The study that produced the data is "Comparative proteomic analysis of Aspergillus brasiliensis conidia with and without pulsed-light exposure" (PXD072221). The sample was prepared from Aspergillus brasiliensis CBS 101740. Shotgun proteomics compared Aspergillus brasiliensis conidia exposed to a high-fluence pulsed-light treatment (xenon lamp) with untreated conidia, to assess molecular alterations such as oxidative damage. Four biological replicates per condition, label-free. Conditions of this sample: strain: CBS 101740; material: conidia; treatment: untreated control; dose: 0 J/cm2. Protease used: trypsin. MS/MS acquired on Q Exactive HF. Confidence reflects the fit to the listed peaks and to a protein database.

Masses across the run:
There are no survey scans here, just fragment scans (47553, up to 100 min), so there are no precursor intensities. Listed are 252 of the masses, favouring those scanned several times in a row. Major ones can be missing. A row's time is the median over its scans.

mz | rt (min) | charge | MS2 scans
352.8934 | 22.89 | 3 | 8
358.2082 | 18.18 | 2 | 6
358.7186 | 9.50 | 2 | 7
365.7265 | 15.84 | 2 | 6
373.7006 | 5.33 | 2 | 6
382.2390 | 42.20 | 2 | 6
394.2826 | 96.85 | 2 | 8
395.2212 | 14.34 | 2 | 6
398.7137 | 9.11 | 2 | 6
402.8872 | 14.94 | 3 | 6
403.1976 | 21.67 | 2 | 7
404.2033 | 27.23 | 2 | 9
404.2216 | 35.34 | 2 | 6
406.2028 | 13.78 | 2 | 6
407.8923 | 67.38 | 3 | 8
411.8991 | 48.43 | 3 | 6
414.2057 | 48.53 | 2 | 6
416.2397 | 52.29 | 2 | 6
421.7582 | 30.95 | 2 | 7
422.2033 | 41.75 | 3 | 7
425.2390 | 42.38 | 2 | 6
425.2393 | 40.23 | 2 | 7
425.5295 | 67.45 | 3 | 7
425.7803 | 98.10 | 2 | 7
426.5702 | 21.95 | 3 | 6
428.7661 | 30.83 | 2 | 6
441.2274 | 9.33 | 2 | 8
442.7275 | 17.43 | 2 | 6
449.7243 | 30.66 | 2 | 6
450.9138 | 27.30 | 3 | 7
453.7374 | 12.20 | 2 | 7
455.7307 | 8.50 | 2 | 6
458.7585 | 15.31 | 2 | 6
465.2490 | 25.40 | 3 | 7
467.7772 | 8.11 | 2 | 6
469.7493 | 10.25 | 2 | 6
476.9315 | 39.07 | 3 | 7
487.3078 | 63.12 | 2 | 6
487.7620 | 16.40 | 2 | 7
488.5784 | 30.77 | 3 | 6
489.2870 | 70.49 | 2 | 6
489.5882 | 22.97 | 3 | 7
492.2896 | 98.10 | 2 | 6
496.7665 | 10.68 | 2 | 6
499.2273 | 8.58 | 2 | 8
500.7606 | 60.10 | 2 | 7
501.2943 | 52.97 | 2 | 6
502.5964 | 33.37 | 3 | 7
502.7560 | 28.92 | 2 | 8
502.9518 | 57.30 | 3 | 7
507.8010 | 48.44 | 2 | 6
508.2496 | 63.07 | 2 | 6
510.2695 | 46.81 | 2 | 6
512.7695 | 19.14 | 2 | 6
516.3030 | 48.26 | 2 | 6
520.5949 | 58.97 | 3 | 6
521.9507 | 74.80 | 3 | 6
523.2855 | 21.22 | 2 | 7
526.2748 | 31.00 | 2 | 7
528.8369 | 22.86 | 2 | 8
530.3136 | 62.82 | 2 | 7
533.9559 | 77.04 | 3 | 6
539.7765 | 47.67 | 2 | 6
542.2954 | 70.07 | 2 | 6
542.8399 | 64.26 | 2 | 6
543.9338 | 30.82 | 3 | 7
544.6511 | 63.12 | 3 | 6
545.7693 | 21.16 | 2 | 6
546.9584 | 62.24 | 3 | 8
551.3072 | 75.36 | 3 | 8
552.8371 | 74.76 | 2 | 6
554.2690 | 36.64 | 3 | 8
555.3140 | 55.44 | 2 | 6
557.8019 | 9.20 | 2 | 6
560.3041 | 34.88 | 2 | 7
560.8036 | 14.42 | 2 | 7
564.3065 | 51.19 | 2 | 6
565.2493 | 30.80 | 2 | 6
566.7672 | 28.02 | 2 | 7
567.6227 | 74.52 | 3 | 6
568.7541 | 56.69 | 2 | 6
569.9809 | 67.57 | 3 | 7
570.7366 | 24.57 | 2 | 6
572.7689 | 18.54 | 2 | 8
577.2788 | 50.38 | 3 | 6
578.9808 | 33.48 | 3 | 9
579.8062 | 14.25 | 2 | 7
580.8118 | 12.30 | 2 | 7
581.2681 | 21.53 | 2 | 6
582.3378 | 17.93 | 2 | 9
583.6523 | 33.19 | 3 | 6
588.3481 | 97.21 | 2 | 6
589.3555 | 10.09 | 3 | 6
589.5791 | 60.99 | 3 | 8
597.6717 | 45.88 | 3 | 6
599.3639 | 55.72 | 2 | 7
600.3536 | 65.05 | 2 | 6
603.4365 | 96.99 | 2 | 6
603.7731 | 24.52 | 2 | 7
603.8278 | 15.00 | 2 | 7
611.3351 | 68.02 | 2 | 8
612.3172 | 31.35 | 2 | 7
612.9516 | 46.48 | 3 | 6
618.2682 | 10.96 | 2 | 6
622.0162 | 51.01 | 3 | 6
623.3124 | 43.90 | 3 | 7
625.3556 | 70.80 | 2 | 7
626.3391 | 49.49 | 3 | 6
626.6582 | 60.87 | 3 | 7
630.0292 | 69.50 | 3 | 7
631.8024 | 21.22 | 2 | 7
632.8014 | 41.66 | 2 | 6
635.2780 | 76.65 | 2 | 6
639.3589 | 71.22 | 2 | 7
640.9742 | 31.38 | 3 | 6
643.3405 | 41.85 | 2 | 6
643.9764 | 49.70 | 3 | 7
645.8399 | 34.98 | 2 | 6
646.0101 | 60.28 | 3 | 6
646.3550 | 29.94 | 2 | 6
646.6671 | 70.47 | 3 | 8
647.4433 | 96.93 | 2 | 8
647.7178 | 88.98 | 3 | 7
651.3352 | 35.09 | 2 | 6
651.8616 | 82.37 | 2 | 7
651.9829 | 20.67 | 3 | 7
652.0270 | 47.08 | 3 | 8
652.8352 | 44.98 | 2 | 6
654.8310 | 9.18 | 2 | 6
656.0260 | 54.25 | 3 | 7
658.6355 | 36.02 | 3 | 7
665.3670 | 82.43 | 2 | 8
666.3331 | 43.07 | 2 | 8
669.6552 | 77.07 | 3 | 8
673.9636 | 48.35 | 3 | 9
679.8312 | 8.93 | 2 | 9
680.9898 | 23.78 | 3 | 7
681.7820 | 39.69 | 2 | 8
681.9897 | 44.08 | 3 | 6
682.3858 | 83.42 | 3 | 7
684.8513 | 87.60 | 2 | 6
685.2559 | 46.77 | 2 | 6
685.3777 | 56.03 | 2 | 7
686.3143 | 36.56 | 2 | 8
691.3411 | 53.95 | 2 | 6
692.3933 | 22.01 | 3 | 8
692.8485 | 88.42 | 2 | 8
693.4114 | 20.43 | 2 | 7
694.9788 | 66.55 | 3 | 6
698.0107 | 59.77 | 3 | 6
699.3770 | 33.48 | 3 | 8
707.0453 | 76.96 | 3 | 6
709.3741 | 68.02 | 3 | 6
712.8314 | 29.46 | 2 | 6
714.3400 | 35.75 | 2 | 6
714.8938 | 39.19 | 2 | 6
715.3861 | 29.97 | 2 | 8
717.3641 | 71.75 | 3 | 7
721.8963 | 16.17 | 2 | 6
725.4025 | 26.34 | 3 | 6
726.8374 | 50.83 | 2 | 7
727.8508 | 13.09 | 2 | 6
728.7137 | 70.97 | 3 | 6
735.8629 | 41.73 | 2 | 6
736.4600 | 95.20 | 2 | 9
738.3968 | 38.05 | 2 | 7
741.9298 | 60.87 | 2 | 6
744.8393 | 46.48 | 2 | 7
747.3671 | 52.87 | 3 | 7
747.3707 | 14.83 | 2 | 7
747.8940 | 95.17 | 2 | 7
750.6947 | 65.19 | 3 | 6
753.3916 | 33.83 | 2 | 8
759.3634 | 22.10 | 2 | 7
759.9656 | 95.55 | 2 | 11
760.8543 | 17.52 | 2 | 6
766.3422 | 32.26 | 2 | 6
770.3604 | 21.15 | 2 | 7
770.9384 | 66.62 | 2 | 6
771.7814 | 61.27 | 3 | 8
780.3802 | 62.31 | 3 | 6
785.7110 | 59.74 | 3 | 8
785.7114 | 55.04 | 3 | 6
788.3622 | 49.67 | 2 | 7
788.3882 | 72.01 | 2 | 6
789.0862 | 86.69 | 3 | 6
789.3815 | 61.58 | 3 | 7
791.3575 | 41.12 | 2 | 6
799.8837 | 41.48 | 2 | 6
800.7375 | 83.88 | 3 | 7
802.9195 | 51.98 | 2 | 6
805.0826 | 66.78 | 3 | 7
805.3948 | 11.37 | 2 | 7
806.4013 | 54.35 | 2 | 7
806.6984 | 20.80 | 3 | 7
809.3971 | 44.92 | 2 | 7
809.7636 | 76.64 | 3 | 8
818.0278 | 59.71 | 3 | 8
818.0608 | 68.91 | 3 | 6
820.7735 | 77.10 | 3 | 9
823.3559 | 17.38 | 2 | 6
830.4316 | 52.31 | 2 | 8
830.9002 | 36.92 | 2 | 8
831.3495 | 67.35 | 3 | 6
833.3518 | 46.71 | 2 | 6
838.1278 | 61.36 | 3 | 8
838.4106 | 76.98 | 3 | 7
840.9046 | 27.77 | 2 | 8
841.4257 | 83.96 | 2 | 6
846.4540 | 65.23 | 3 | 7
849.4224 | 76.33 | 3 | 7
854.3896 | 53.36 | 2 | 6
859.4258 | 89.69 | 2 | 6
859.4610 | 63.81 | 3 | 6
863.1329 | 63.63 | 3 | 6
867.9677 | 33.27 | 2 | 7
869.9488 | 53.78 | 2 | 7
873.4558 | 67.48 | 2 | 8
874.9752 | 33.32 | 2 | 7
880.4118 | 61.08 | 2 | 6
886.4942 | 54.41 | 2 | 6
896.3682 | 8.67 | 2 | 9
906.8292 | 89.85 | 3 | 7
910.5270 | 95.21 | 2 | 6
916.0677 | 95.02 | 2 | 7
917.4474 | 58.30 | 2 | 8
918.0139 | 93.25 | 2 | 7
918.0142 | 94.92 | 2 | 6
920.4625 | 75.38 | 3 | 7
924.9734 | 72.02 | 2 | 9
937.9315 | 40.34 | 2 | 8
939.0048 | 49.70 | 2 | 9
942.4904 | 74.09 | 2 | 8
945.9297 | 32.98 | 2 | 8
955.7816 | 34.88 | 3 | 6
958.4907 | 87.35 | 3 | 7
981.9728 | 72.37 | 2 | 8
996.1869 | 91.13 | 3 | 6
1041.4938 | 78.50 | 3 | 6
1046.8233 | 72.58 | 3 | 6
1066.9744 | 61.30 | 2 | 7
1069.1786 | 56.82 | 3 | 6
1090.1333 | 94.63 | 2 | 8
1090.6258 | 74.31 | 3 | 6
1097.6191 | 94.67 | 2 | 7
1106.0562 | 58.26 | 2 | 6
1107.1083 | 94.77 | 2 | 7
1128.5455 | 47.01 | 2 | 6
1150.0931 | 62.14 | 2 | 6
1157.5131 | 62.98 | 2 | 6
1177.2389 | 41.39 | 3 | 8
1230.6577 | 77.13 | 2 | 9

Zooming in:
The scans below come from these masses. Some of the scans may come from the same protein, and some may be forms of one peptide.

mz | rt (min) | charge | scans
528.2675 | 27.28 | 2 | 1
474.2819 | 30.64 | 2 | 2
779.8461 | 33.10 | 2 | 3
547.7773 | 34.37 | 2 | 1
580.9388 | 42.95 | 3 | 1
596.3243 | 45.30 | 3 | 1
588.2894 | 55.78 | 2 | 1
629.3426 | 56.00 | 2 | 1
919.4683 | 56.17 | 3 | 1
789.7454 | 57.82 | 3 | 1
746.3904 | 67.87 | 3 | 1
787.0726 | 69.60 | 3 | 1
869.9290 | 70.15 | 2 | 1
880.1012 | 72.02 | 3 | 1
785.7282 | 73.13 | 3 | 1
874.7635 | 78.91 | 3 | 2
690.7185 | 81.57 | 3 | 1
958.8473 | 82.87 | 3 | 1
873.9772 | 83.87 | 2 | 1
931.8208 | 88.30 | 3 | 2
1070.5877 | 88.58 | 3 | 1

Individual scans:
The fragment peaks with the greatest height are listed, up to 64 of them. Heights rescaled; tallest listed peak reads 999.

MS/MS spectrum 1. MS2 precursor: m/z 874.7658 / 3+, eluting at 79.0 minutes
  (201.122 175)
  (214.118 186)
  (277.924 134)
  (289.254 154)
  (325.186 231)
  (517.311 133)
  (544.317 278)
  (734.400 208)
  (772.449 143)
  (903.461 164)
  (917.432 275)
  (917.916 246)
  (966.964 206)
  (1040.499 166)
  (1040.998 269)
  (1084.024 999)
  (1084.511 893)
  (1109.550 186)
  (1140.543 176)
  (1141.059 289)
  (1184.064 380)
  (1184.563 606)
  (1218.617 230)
Peptide: VGVSISFVSNREEWEMLDQIQR
Assignment confidence: 0.90
Other contenders: none
Explained peaks:
  (201.122 175) "int(SI)"
  (214.118 186) "unknown"
  (277.924 134) "unknown"
  (289.254 154) "unknown"
  (325.186 231) "b4-H2O"
  (517.311 133) "unknown"
  (544.317 278) "y4"
  (734.400 208) "unknown"
  (772.449 143) "unknown"
  (903.461 164) "y7"
  (917.432 275) "y14^2+"
  (917.916 246) "unknown"
  (966.964 206) "y15^2+"
  (1040.499 166) "y16^2+"
  (1040.998 269) "y16^2+ isotope"
  (1084.024 999) "y17^2+"
  (1084.511 893) "unknown"
  (1109.550 186) "unknown"
  (1140.543 176) "y18^2+"
  (1141.059 289) "unknown"
  (1184.064 380) "y19^2+"
  (1184.563 606) "y19^2+ isotope"
  (1218.617 230) "y9"

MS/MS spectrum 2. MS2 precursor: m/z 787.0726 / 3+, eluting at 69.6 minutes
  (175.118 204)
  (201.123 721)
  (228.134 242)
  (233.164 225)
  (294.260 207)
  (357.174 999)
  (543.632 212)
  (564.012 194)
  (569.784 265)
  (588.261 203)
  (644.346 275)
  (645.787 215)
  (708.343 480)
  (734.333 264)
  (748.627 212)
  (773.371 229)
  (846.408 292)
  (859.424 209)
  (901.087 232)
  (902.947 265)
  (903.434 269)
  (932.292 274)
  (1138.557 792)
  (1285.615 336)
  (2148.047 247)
Peptide: DIQVVLFSATFPAHVHEYASK
Assignment confidence: 0.90
Other contenders: none
Explained peaks:
  (175.118 204) "unknown"
  (201.123 721) "a2"
  (228.134 242) "int(QV)"
  (233.164 225) "unknown"
  (294.260 207) "unknown"
  (357.174 999) "b3"
  (543.632 212) "unknown"
  (564.012 194) "unknown"
  (569.784 265) "y10^2+"
  (588.261 203) "unknown"
  (644.346 275) "unknown"
  (645.787 215) "unknown"
  (708.343 480) "unknown"
  (734.333 264) "y6"
  (748.627 212) "unknown"
  (773.371 229) "unknown"
  (846.408 292) "y15^2+"
  (859.424 209) "unknown"
  (901.087 232) "unknown"
  (902.947 265) "y16^2+"
  (903.434 269) "unknown"
  (932.292 274) "unknown"
  (1138.557 792) "y10"
  (1285.615 336) "y11"
  (2148.047 247) "unknown"

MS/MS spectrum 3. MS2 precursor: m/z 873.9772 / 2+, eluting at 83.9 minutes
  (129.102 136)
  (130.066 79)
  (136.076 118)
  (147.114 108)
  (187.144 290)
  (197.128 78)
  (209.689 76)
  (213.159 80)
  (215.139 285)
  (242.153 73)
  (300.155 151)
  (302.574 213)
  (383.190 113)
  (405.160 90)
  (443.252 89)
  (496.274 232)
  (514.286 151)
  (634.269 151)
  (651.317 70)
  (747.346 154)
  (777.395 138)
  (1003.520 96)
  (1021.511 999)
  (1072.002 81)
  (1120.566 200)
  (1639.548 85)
Peptide: TLLDALVPFC[Carbamidomethyl]TQLQK
Assignment confidence: 0.99
Other contenders: none
Explained peaks:
  (129.102 136) "y1-H2O"
  (130.066 79) "unknown"
  (136.076 118) "unknown"
  (147.114 108) "y1"
  (187.144 290) "a2"
  (197.128 78) "b2-H2O"
  (209.689 76) "unknown"
  (213.159 80) "int(LV)"
  (215.139 285) "b2"
  (242.153 73) "unknown"
  (300.155 151) "int(LDA)"
  (302.574 213) "unknown"
  (383.190 113) "unknown"
  (405.160 90) "int(PFC[Carbamidomethyl])"
  (443.252 89) "b4"
  (496.274 232) "b5-H2O"
  (514.286 151) "b5"
  (634.269 151) "int(PFC[Carbamidomethyl]TQ)"
  (651.317 70) "unknown"
  (747.346 154) "int(PFC[Carbamidomethyl]TQL)"
  (777.395 138) "y6"
  (1003.520 96) "y8-H2O"
  (1021.511 999) "y8"
  (1072.002 81) "unknown"
  (1120.566 200) "y9"
  (1639.548 85) "unknown"

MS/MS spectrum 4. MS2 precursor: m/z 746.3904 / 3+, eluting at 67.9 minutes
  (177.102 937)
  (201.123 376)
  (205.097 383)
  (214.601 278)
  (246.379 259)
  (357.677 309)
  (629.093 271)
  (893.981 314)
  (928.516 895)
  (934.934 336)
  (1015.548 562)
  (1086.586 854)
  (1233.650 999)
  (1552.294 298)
Peptide: GFLDASAAGTIFASPSAEQIRK
Assignment confidence: 0.60
Other contenders: none
Explained peaks:
  (177.102 937) "a2"
  (201.123 376) "unknown"
  (205.097 383) "b2"
  (214.601 278) "unknown"
  (246.379 259) "unknown"
  (357.677 309) "unknown"
  (629.093 271) "unknown"
  (893.981 314) "unknown"
  (928.516 895) "y8"
  (934.934 336) "unknown"
  (1015.548 562) "y9"
  (1086.586 854) "y10"
  (1233.650 999) "y11"
  (1552.294 298) "unknown"

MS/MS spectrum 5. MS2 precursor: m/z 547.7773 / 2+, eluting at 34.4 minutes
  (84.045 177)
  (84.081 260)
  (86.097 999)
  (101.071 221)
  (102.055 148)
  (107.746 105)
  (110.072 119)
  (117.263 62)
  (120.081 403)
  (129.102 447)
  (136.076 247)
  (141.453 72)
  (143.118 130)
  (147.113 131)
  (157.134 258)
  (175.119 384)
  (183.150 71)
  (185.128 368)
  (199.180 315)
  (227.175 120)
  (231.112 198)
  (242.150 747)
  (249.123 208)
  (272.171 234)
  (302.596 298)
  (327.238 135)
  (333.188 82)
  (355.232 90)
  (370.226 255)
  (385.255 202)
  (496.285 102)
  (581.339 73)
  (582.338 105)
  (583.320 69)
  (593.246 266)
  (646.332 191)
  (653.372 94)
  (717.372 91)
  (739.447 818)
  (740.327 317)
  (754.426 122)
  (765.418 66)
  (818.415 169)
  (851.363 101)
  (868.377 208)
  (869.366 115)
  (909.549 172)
Peptide: ILQFSSEDR
Assignment confidence: 0.98
Other contenders: none
Explained peaks:
  (84.045 177) "imm(E-H2O)"
  (84.081 260) "unknown"
  (86.097 999) "imm(L/I)"
  (101.071 221) "imm(Q)"
  (102.055 148) "imm(E)"
  (107.746 105) "unknown"
  (110.072 119) "unknown"
  (117.263 62) "unknown"
  (120.081 403) "imm(F)"
  (129.102 447) "unknown"
  (136.076 247) "unknown"
  (141.453 72) "unknown"
  (143.118 130) "unknown"
  (147.113 131) "unknown"
  (157.134 258) "unknown"
  (175.119 384) "y1"
  (183.150 71) "unknown"
  (185.128 368) "unknown"
  (199.180 315) "a2"
  (227.175 120) "b2"
  (231.112 198) "unknown"
  (242.150 747) "unknown"
  (249.123 208) "unknown"
  (272.171 234) "unknown"
  (302.596 298) "unknown"
  (327.238 135) "a3"
  (333.188 82) "unknown"
  (355.232 90) "b3"
  (370.226 255) "unknown"
  (385.255 202) "unknown"
  (496.285 102) "unknown"
  (581.339 73) "unknown"
  (582.338 105) "unknown"
  (583.320 69) "unknown"
  (593.246 266) "y5"
  (646.332 191) "unknown"
  (653.372 94) "unknown"
  (717.372 91) "unknown"
  (739.447 818) "unknown"
  (740.327 317) "y6"
  (754.426 122) "unknown"
  (765.418 66) "unknown"
  (818.415 169) "unknown"
  (851.363 101) "y7-NH3"
  (868.377 208) "y7"
  (869.366 115) "unknown"
  (909.549 172) "unknown"

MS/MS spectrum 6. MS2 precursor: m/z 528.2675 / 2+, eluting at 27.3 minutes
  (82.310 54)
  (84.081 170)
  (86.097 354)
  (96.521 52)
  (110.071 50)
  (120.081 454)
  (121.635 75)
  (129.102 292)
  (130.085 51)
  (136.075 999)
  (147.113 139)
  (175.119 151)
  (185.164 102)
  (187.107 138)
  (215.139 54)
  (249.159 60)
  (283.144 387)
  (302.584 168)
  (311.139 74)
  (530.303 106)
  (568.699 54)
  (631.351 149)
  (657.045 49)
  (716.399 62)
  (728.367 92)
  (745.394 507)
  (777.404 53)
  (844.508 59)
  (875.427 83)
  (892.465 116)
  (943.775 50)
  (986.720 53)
Peptide: YFNTNIQR
Assignment confidence: 0.99
Other contenders: none
Explained peaks:
  (82.310 54) "unknown"
  (84.081 170) "unknown"
  (86.097 354) "imm(L/I)"
  (96.521 52) "unknown"
  (110.071 50) "unknown"
  (120.081 454) "imm(F)"
  (121.635 75) "unknown"
  (129.102 292) "unknown"
  (130.085 51) "unknown"
  (136.075 999) "imm(Y)"
  (147.113 139) "unknown"
  (175.119 151) "y1"
  (185.164 102) "unknown"
  (187.107 138) "unknown"
  (215.139 54) "unknown"
  (249.159 60) "unknown"
  (283.144 387) "a2"
  (302.584 168) "unknown"
  (311.139 74) "b2"
  (530.303 106) "y4"
  (568.699 54) "unknown"
  (631.351 149) "y5"
  (657.045 49) "unknown"
  (716.399 62) "unknown"
  (728.367 92) "y6-NH3"
  (745.394 507) "y6"
  (777.404 53) "unknown"
  (844.508 59) "unknown"
  (875.427 83) "unknown"
  (892.465 116) "y7"
  (943.775 50) "unknown"
  (986.720 53) "unknown"

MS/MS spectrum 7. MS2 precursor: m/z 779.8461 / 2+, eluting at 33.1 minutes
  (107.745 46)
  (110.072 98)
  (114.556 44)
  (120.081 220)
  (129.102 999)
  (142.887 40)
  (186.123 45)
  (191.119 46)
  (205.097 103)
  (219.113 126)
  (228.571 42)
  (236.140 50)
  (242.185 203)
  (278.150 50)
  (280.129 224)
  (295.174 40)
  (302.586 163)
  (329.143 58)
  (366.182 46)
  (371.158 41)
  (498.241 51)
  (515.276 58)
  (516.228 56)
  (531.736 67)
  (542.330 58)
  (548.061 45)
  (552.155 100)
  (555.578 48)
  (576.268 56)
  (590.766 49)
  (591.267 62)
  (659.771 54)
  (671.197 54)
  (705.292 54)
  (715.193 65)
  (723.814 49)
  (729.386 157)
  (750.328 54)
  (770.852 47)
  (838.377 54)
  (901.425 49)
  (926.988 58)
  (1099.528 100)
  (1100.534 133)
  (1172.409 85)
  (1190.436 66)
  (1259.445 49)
Peptide: no confident match

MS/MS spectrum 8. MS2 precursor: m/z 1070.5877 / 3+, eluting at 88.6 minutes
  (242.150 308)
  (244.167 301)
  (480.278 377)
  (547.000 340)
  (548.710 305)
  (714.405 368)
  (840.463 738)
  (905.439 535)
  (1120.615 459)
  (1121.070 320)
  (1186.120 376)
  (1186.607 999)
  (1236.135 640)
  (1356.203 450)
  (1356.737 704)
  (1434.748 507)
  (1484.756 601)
Peptide: QIVGVIQVMGQ[Deamidated]FLDGLAIGTAVPADSGARPAR at M+1
Assignment confidence: 0.60
Other contenders: QIVGVIQVMGQFLDGLAIGTAVPADSGARPAR at M+2, 0.30
A deamidated peptide is hard to tell from a heavier isotope of the unmodified one.
Explained peaks for the first candidate:
  (242.150 308) "b2"
  (244.167 301) "unknown"
  (480.278 377) "b5-NH3"
  (547.000 340) "unknown"
  (548.710 305) "unknown"
  (714.405 368) "y7"
  (840.463 738) "y18^2+"
  (905.439 535) "unknown"
  (1120.615 459) "unknown"
  (1121.070 320) "y23^2+"
  (1186.120 376) "unknown"
  (1186.607 999) "y24^2+"
  (1236.135 640) "y25^2+"
  (1356.203 450) "unknown"
  (1356.737 704) "y27^2+"
  (1434.748 507) "y29^2+"
  (1484.756 601) "unknown"

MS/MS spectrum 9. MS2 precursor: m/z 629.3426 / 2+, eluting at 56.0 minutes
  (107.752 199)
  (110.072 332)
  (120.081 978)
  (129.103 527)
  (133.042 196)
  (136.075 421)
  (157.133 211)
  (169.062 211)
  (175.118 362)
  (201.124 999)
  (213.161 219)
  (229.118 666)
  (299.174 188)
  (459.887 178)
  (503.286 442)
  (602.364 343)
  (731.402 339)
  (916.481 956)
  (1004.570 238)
Peptide: DLIGQEVTIGGR
Assignment confidence: 0.99
Other contenders: none
Explained peaks:
  (107.752 199) "unknown"
  (110.072 332) "unknown"
  (120.081 978) "unknown"
  (129.103 527) "unknown"
  (133.042 196) "unknown"
  (136.075 421) "unknown"
  (157.133 211) "unknown"
  (169.062 211) "unknown"
  (175.118 362) "y1"
  (201.124 999) "a2"
  (213.161 219) "unknown"
  (229.118 666) "b2"
  (299.174 188) "unknown"
  (459.887 178) "unknown"
  (503.286 442) "y5"
  (602.364 343) "y6"
  (731.402 339) "y7"
  (916.481 956) "y9"
  (1004.570 238) "unknown"

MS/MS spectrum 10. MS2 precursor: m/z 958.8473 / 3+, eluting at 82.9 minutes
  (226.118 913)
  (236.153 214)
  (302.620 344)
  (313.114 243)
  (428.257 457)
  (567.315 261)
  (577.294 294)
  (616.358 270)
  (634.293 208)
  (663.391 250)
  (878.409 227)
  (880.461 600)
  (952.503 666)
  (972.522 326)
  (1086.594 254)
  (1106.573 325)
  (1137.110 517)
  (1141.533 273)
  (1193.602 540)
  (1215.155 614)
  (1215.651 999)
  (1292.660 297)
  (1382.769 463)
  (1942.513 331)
Peptide: unknown

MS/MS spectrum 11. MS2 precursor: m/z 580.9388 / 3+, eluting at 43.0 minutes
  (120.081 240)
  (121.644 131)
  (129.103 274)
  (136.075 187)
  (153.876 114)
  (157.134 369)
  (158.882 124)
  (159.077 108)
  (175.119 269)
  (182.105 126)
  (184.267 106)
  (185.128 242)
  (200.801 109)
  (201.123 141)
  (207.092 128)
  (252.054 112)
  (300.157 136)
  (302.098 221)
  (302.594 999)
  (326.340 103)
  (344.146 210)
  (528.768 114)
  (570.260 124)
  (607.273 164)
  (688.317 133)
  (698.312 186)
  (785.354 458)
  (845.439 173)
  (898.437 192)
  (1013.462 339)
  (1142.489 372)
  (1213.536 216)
Peptide: LADDLAEDLSQEHER
Assignment confidence: 0.99
Other contenders: none
Explained peaks:
  (120.081 240) "unknown"
  (121.644 131) "unknown"
  (129.103 274) "unknown"
  (136.075 187) "unknown"
  (153.876 114) "unknown"
  (157.134 369) "a2"
  (158.882 124) "unknown"
  (159.077 108) "unknown"
  (175.119 269) "y1"
  (182.105 126) "unknown"
  (184.267 106) "unknown"
  (185.128 242) "b2"
  (200.801 109) "unknown"
  (201.123 141) "int(LS)"
  (207.092 128) "unknown"
  (252.054 112) "unknown"
  (300.157 136) "b3"
  (302.098 221) "int(ADD)"
  (302.594 999) "unknown"
  (326.340 103) "unknown"
  (344.146 210) "int(DDL)"
  (528.768 114) "unknown"
  (570.260 124) "y4"
  (607.273 164) "y10^2+"
  (688.317 133) "unknown"
  (698.312 186) "y5"
  (785.354 458) "y6"
  (845.439 173) "unknown"
  (898.437 192) "y7"
  (1013.462 339) "y8"
  (1142.489 372) "y9"
  (1213.536 216) "y10"

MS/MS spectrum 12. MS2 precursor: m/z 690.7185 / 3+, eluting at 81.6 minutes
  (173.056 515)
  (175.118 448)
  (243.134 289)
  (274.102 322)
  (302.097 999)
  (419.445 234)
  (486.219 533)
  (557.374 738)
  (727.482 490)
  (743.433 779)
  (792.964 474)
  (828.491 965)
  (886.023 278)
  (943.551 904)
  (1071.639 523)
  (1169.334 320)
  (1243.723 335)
Peptide: DGELAVLEATKDTGLGIVLR
Assignment confidence: 0.99
Other contenders: none
Explained peaks:
  (173.056 515) "b2"
  (175.118 448) "y1"
  (243.134 289) "int(EL)"
  (274.102 322) "a3"
  (302.097 999) "b3"
  (419.445 234) "unknown"
  (486.219 533) "b5"
  (557.374 738) "y5"
  (727.482 490) "y7"
  (743.433 779) "y14^2+"
  (792.964 474) "y15^2+"
  (828.491 965) "y16^2+"
  (886.023 278) "unknown"
  (943.551 904) "y9"
  (1071.639 523) "y10"
  (1169.334 320) "unknown"
  (1243.723 335) "y12"

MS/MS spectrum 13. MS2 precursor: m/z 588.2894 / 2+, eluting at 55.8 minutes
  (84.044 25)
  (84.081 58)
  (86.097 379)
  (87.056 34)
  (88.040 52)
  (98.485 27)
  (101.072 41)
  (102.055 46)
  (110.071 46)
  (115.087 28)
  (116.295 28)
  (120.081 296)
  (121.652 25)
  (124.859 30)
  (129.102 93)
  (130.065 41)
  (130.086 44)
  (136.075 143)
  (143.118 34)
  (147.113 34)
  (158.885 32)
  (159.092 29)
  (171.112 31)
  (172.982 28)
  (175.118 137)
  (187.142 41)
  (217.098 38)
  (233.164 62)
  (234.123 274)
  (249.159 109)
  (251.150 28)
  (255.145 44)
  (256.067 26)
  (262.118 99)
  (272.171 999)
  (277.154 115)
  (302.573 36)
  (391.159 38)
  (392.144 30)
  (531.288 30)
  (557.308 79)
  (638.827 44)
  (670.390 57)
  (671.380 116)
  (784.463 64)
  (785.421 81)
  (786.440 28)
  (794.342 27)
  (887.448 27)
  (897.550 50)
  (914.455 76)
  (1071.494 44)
Peptide: NFEDLGLDPR
Assignment confidence: 0.99
Other contenders: none
Explained peaks:
  (84.044 25) "imm(E-H2O)"
  (84.081 58) "unknown"
  (86.097 379) "imm(L/I)"
  (87.056 34) "a1"
  (88.040 52) "imm(D)"
  (98.485 27) "unknown"
  (101.072 41) "unknown"
  (102.055 46) "imm(E)"
  (110.071 46) "unknown"
  (115.087 28) "unknown"
  (116.295 28) "unknown"
  (120.081 296) "imm(F)"
  (121.652 25) "unknown"
  (124.859 30) "unknown"
  (129.102 93) "unknown"
  (130.065 41) "unknown"
  (130.086 44) "unknown"
  (136.075 143) "unknown"
  (143.118 34) "int(LG-CO)"
  (147.113 34) "unknown"
  (158.885 32) "unknown"
  (159.092 29) "unknown"
  (171.112 31) "int(LG)"
  (172.982 28) "unknown"
  (175.118 137) "y1"
  (187.142 41) "unknown"
  (217.098 38) "unknown"
  (233.164 62) "unknown"
  (234.123 274) "a2"
  (249.159 109) "unknown"
  (251.150 28) "unknown"
  (255.145 44) "y2-NH3"
  (256.067 26) "unknown"
  (262.118 99) "b2"
  (272.171 999) "y2"
  (277.154 115) "unknown"
  (302.573 36) "unknown"
  (391.159 38) "b3"
  (392.144 30) "int(FED)"
  (531.288 30) "unknown"
  (557.308 79) "y5"
  (638.827 44) "unknown"
  (670.390 57) "y6"
  (671.380 116) "unknown"
  (784.463 64) "unknown"
  (785.421 81) "y7"
  (786.440 28) "unknown"
  (794.342 27) "unknown"
  (887.448 27) "unknown"
  (897.550 50) "unknown"
  (914.455 76) "y8"
  (1071.494 44) "unknown"

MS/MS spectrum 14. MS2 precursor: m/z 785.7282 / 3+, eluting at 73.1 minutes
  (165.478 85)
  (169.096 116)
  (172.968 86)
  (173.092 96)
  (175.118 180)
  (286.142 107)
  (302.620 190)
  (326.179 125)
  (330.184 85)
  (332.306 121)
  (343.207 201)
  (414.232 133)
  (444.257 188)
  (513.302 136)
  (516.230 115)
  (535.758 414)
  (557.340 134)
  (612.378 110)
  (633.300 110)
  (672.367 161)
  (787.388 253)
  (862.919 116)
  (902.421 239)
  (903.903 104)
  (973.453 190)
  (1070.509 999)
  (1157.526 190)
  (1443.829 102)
Peptide: TALQVVTELGDASPADDDITPAR
Assignment confidence: 0.99
Other contenders: none
Explained peaks:
  (165.478 85) "unknown"
  (169.096 116) "int(PA)"
  (172.968 86) "unknown"
  (173.092 96) "b2"
  (175.118 180) "y1"
  (286.142 107) "unknown"
  (302.620 190) "unknown"
  (326.179 125) "y3-NH3"
  (330.184 85) "unknown"
  (332.306 121) "unknown"
  (343.207 201) "y3"
  (414.232 133) "b4"
  (444.257 188) "y4"
  (513.302 136) "b5"
  (516.230 115) "unknown"
  (535.758 414) "y10^2+"
  (557.340 134) "y5"
  (612.378 110) "b6"
  (633.300 110) "unknown"
  (672.367 161) "y6"
  (787.388 253) "y7"
  (862.919 116) "unknown"
  (902.421 239) "y8"
  (903.903 104) "unknown"
  (973.453 190) "y9"
  (1070.509 999) "y10"
  (1157.526 190) "y11"
  (1443.829 102) "unknown"

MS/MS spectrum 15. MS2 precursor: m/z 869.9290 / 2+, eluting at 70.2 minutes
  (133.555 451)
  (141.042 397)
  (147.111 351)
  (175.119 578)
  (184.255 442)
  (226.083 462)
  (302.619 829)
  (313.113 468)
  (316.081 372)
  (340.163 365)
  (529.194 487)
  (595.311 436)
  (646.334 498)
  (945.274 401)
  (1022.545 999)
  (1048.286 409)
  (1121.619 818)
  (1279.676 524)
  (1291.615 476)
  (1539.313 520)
Peptide: ENSESAVNTLVDAVYK
Assignment confidence: 0.90
Other contenders: none
Explained peaks:
  (133.555 451) "unknown"
  (141.042 397) "unknown"
  (147.111 351) "y1"
  (175.119 578) "unknown"
  (184.255 442) "unknown"
  (226.083 462) "b2-H2O"
  (302.619 829) "unknown"
  (313.113 468) "b3-H2O"
  (316.081 372) "unknown"
  (340.163 365) "unknown"
  (529.194 487) "b5-H2O"
  (595.311 436) "y5"
  (646.334 498) "unknown"
  (945.274 401) "unknown"
  (1022.545 999) "y9"
  (1048.286 409) "unknown"
  (1121.619 818) "y10"
  (1279.676 524) "y12"
  (1291.615 476) "unknown"
  (1539.313 520) "unknown"

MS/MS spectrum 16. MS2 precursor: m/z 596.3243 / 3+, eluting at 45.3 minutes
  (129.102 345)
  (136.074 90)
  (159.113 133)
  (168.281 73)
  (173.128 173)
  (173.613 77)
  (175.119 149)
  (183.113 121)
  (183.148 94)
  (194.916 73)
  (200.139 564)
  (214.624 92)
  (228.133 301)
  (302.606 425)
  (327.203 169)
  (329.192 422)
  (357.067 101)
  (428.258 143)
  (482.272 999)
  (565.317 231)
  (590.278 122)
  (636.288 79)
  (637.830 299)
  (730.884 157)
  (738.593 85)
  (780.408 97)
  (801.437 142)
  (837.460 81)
Peptide: NLVSVGSSLEHVHVPGR
Assignment confidence: 0.99
Other contenders: none
Explained peaks:
  (129.102 345) "unknown"
  (136.074 90) "unknown"
  (159.113 133) "unknown"
  (168.281 73) "unknown"
  (173.128 173) "unknown"
  (173.613 77) "unknown"
  (175.119 149) "y1"
  (183.113 121) "unknown"
  (183.148 94) "unknown"
  (194.916 73) "unknown"
  (200.139 564) "a2"
  (214.624 92) "unknown"
  (228.133 301) "b2"
  (302.606 425) "unknown"
  (327.203 169) "b3"
  (329.192 422) "y3"
  (357.067 101) "unknown"
  (428.258 143) "y4"
  (482.272 999) "unknown"
  (565.317 231) "y5"
  (590.278 122) "unknown"
  (636.288 79) "unknown"
  (637.830 299) "y12^2+"
  (730.884 157) "y14^2+"
  (738.593 85) "unknown"
  (780.408 97) "y15^2+"
  (801.437 142) "y7"
  (837.460 81) "unknown"

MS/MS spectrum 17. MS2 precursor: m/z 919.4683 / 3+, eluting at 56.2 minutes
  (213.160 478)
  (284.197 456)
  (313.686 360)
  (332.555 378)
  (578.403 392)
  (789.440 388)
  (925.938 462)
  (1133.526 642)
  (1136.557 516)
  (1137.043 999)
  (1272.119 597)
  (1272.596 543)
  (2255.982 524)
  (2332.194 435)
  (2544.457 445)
Peptide: VIAAEPEVTHFDTIVGDGDC[Carbamidomethyl]GVGLKR at M+1
Assignment confidence: 0.60
Other contenders: none
Explained peaks:
  (213.160 478) "b2"
  (284.197 456) "b3"
  (313.686 360) "unknown"
  (332.555 378) "unknown"
  (578.403 392) "unknown"
  (789.440 388) "y7"
  (925.938 462) "unknown"
  (1133.526 642) "unknown"
  (1136.557 516) "y21^2+"
  (1137.043 999) "unknown"
  (1272.119 597) "y24^2+"
  (1272.596 543) "unknown"
  (2255.982 524) "unknown"
  (2332.194 435) "unknown"
  (2544.457 445) "unknown"

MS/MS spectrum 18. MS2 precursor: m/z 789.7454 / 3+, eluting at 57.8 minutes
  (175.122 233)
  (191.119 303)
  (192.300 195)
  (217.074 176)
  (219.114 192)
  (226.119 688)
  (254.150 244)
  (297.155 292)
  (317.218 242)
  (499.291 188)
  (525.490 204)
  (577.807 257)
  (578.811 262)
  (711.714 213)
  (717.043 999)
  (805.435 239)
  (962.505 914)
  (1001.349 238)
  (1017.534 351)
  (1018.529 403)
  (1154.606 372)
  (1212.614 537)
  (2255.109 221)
Peptide: FAPQANEITLQHEELTVEGIK
Assignment confidence: 0.90
Other contenders: none
Explained peaks:
  (175.122 233) "unknown"
  (191.119 303) "a2"
  (192.300 195) "unknown"
  (217.074 176) "unknown"
  (219.114 192) "b2"
  (226.119 688) "unknown"
  (254.150 244) "unknown"
  (297.155 292) "int(APQ)"
  (317.218 242) "y3"
  (499.291 188) "unknown"
  (525.490 204) "unknown"
  (577.807 257) "y10^2+"
  (578.811 262) "unknown"
  (711.714 213) "unknown"
  (717.043 999) "y19^3+"
  (805.435 239) "y14^2+"
  (962.505 914) "y17^2+"
  (1001.349 238) "unknown"
  (1017.534 351) "y9"
  (1018.529 403) "y9 isotope"
  (1154.606 372) "y10"
  (1212.614 537) "unknown"
  (2255.109 221) "unknown"

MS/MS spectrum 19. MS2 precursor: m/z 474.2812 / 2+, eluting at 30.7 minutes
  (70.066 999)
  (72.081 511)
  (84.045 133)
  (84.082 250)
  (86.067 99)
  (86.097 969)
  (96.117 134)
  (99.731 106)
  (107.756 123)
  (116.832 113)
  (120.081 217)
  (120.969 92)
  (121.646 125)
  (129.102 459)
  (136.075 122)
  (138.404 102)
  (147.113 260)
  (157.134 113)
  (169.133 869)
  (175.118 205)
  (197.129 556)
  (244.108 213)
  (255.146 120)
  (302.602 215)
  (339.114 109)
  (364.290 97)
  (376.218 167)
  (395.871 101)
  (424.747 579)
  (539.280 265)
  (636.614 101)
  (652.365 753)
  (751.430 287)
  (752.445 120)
Peptide: VPVLYGTAK
Assignment confidence: 0.99
Other contenders: none
Explained peaks:
  (70.066 999) "imm(P)"
  (72.081 511) "imm(V)"
  (84.045 133) "unknown"
  (84.082 250) "imm(K-NH3)"
  (86.067 99) "unknown"
  (86.097 969) "imm(L/I)"
  (96.117 134) "unknown"
  (99.731 106) "unknown"
  (107.756 123) "unknown"
  (116.832 113) "unknown"
  (120.081 217) "unknown"
  (120.969 92) "unknown"
  (121.646 125) "unknown"
  (129.102 459) "y1-H2O"
  (136.075 122) "imm(Y)"
  (138.404 102) "unknown"
  (147.113 260) "y1"
  (157.134 113) "unknown"
  (169.133 869) "a2"
  (175.118 205) "unknown"
  (197.129 556) "b2"
  (244.108 213) "unknown"
  (255.146 120) "unknown"
  (302.602 215) "unknown"
  (339.114 109) "unknown"
  (364.290 97) "unknown"
  (376.218 167) "y4"
  (395.871 101) "unknown"
  (424.747 579) "y8^2+"
  (539.280 265) "y5"
  (636.614 101) "unknown"
  (652.365 753) "y6"
  (751.430 287) "y7"
  (752.445 120) "unknown"

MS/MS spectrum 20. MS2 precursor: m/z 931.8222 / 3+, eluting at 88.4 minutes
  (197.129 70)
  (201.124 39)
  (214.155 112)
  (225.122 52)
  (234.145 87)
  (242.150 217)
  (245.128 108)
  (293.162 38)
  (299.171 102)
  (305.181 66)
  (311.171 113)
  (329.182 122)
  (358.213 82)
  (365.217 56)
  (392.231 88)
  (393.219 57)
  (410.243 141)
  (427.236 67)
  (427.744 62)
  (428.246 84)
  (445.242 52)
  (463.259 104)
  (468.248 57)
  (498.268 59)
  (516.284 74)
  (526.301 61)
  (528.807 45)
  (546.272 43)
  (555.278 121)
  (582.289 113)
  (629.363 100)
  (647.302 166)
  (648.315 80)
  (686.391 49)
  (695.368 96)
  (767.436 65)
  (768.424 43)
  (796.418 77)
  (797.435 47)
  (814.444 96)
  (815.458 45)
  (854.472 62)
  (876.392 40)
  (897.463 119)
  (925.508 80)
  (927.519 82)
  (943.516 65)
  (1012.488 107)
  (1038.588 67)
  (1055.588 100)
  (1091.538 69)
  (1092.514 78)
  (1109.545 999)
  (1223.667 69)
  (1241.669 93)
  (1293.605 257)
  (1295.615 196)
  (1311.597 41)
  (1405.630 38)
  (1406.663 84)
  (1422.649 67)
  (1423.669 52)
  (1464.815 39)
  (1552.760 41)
Peptide: not identified

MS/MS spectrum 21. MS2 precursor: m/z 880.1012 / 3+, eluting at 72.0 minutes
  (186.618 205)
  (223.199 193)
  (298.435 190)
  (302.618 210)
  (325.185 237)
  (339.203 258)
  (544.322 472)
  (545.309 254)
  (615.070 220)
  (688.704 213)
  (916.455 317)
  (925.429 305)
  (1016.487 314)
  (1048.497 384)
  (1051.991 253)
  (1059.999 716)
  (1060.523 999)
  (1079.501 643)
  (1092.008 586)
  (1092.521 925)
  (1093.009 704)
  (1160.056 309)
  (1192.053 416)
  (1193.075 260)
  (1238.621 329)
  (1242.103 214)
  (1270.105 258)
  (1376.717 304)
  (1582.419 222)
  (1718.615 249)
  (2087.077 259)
Compared with scan 1, this peptide measures about 16.01 Da heavier. Shared peaks include that scan's y4. Shifted by that mass, divided by the ion's charge: that scan's y14^2+ to 925.43, y17^2+ to 1092.01, y19^2+ to 1192.05.
Peptide: VGVSISFVSNREEWEM[Oxidation]LDQIQR
Assignment confidence: 0.90
Other contenders: none
Explained peaks:
  (186.618 205) "unknown"
  (223.199 193) "unknown"
  (298.435 190) "unknown"
  (302.618 210) "unknown"
  (325.185 237) "b4-H2O"
  (339.203 258) "unknown"
  (544.322 472) "y4"
  (545.309 254) "unknown"
  (615.070 220) "unknown"
  (688.704 213) "unknown"
  (916.455 317) "unknown"
  (925.429 305) "y14^2+"
  (1016.487 314) "unknown"
  (1048.497 384) "y8"
  (1051.991 253) "unknown"
  (1059.999 716) "unknown"
  (1060.523 999) "unknown"
  (1079.501 643) "unknown"
  (1092.008 586) "y17^2+"
  (1092.521 925) "unknown"
  (1093.009 704) "unknown"
  (1160.056 309) "b20-NH3^2+"
  (1192.053 416) "y19^2+"
  (1193.075 260) "unknown"
  (1238.621 329) "unknown"
  (1242.103 214) "unknown"
  (1270.105 258) "y21^2+"
  (1376.717 304) "unknown"
  (1582.419 222) "unknown"
  (1718.615 249) "unknown"
  (2087.077 259) "unknown"

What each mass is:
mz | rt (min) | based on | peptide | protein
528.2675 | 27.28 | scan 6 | YFNTNIQR | RNA helicase (A0A1L9U831)
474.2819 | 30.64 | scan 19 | VPVLYGTAK | RmlD-like substrate binding domain-containing protein (A0A1L9UW25)
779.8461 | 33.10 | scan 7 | unlabelled | -
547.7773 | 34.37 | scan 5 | ILQFSSEDR | RmlD-like substrate binding domain-containing protein (A0A1L9UW25)
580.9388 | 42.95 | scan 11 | LADDLAEDLSQEHER | Importin N-terminal domain-containing protein (A0A1L9V1T6)
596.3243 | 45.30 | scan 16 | NLVSVGSSLEHVHVPGR | Dihydroxyacetone kinase (A0A1L9V059)
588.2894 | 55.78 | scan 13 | NFEDLGLDPR | RNA helicase (A0A1L9U831)
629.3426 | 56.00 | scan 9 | DLIGQEVTIGGR | Importin N-terminal domain-containing protein (A0A1L9V1T6)
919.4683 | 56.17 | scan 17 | VIAAEPEVTHFDTIVGDGDC[Carbamidomethyl]GVGLKR at M+1 (uncertain) | Dihydroxyacetone kinase (A0A1L9V059), if the peptide is right
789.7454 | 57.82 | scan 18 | FAPQANEITLQHEELTVEGIK | RNA helicase (A0A1L9U831)
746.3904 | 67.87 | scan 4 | GFLDASAAGTIFASPSAEQIRK (uncertain) | Dihydroxyacetone kinase (A0A1L9V059), if the peptide is right
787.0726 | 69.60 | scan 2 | DIQVVLFSATFPAHVHEYASK | RNA helicase (A0A1L9U831)
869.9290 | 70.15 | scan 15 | ENSESAVNTLVDAVYK | RmlD-like substrate binding domain-containing protein (A0A1L9UW25)
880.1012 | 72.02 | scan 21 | VGVSISFVSNREEWEM[Oxidation]LDQIQR | RNA helicase (A0A1L9U831)
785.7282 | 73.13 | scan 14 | TALQVVTELGDASPADDDITPAR | Importin N-terminal domain-containing protein (A0A1L9V1T6)
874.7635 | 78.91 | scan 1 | VGVSISFVSNREEWEMLDQIQR | RNA helicase (A0A1L9U831)
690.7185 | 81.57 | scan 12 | DGELAVLEATKDTGLGIVLR | RmlD-like substrate binding domain-containing protein (A0A1L9UW25)
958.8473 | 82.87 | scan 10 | unlabelled | -
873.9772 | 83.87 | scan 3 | TLLDALVPFC[Carbamidomethyl]TQLQK | Dihydroxyacetone kinase (A0A1L9V059)
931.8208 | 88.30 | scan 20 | unlabelled | -
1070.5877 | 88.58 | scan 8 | QIVGVIQVMGQ[Deamidated]FLDGLAIGTAVPADSGARPAR at M+1 (uncertain) | RNA helicase (A0A1L9U831)

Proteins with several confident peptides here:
- Scans 1, 2, 6, 8, 13, 18 and 21: 6 peptides of RNA helicase (ASPBRDRAFT_47350, A0A1L9U831). These scans cover residues 75-84, 163-194, 252-293 and 426-455 of its 482 residues.
- Scans 3 and 16: 2 peptides of Dihydroxyacetone kinase (ASPBRDRAFT_113100, A0A1L9V059). These scans cover residues 210-226 and 537-551 of its 611 residues. Scans 4 and 17 may belong here too.
- Scans 5, 12, 15 and 19: 4 peptides of RmlD-like substrate binding domain-containing protein (ASPBRDRAFT_38094, A0A1L9UW25). These scans cover residues 152-196 and 244-252 of its 324 residues.
- Scans 9, 11 and 14: 3 peptides of Importin N-terminal domain-containing protein (ASPBRDRAFT_37109, A0A1L9V1T6). These scans cover residues 301-323, 412-426 and 633-644 of its 1094 residues.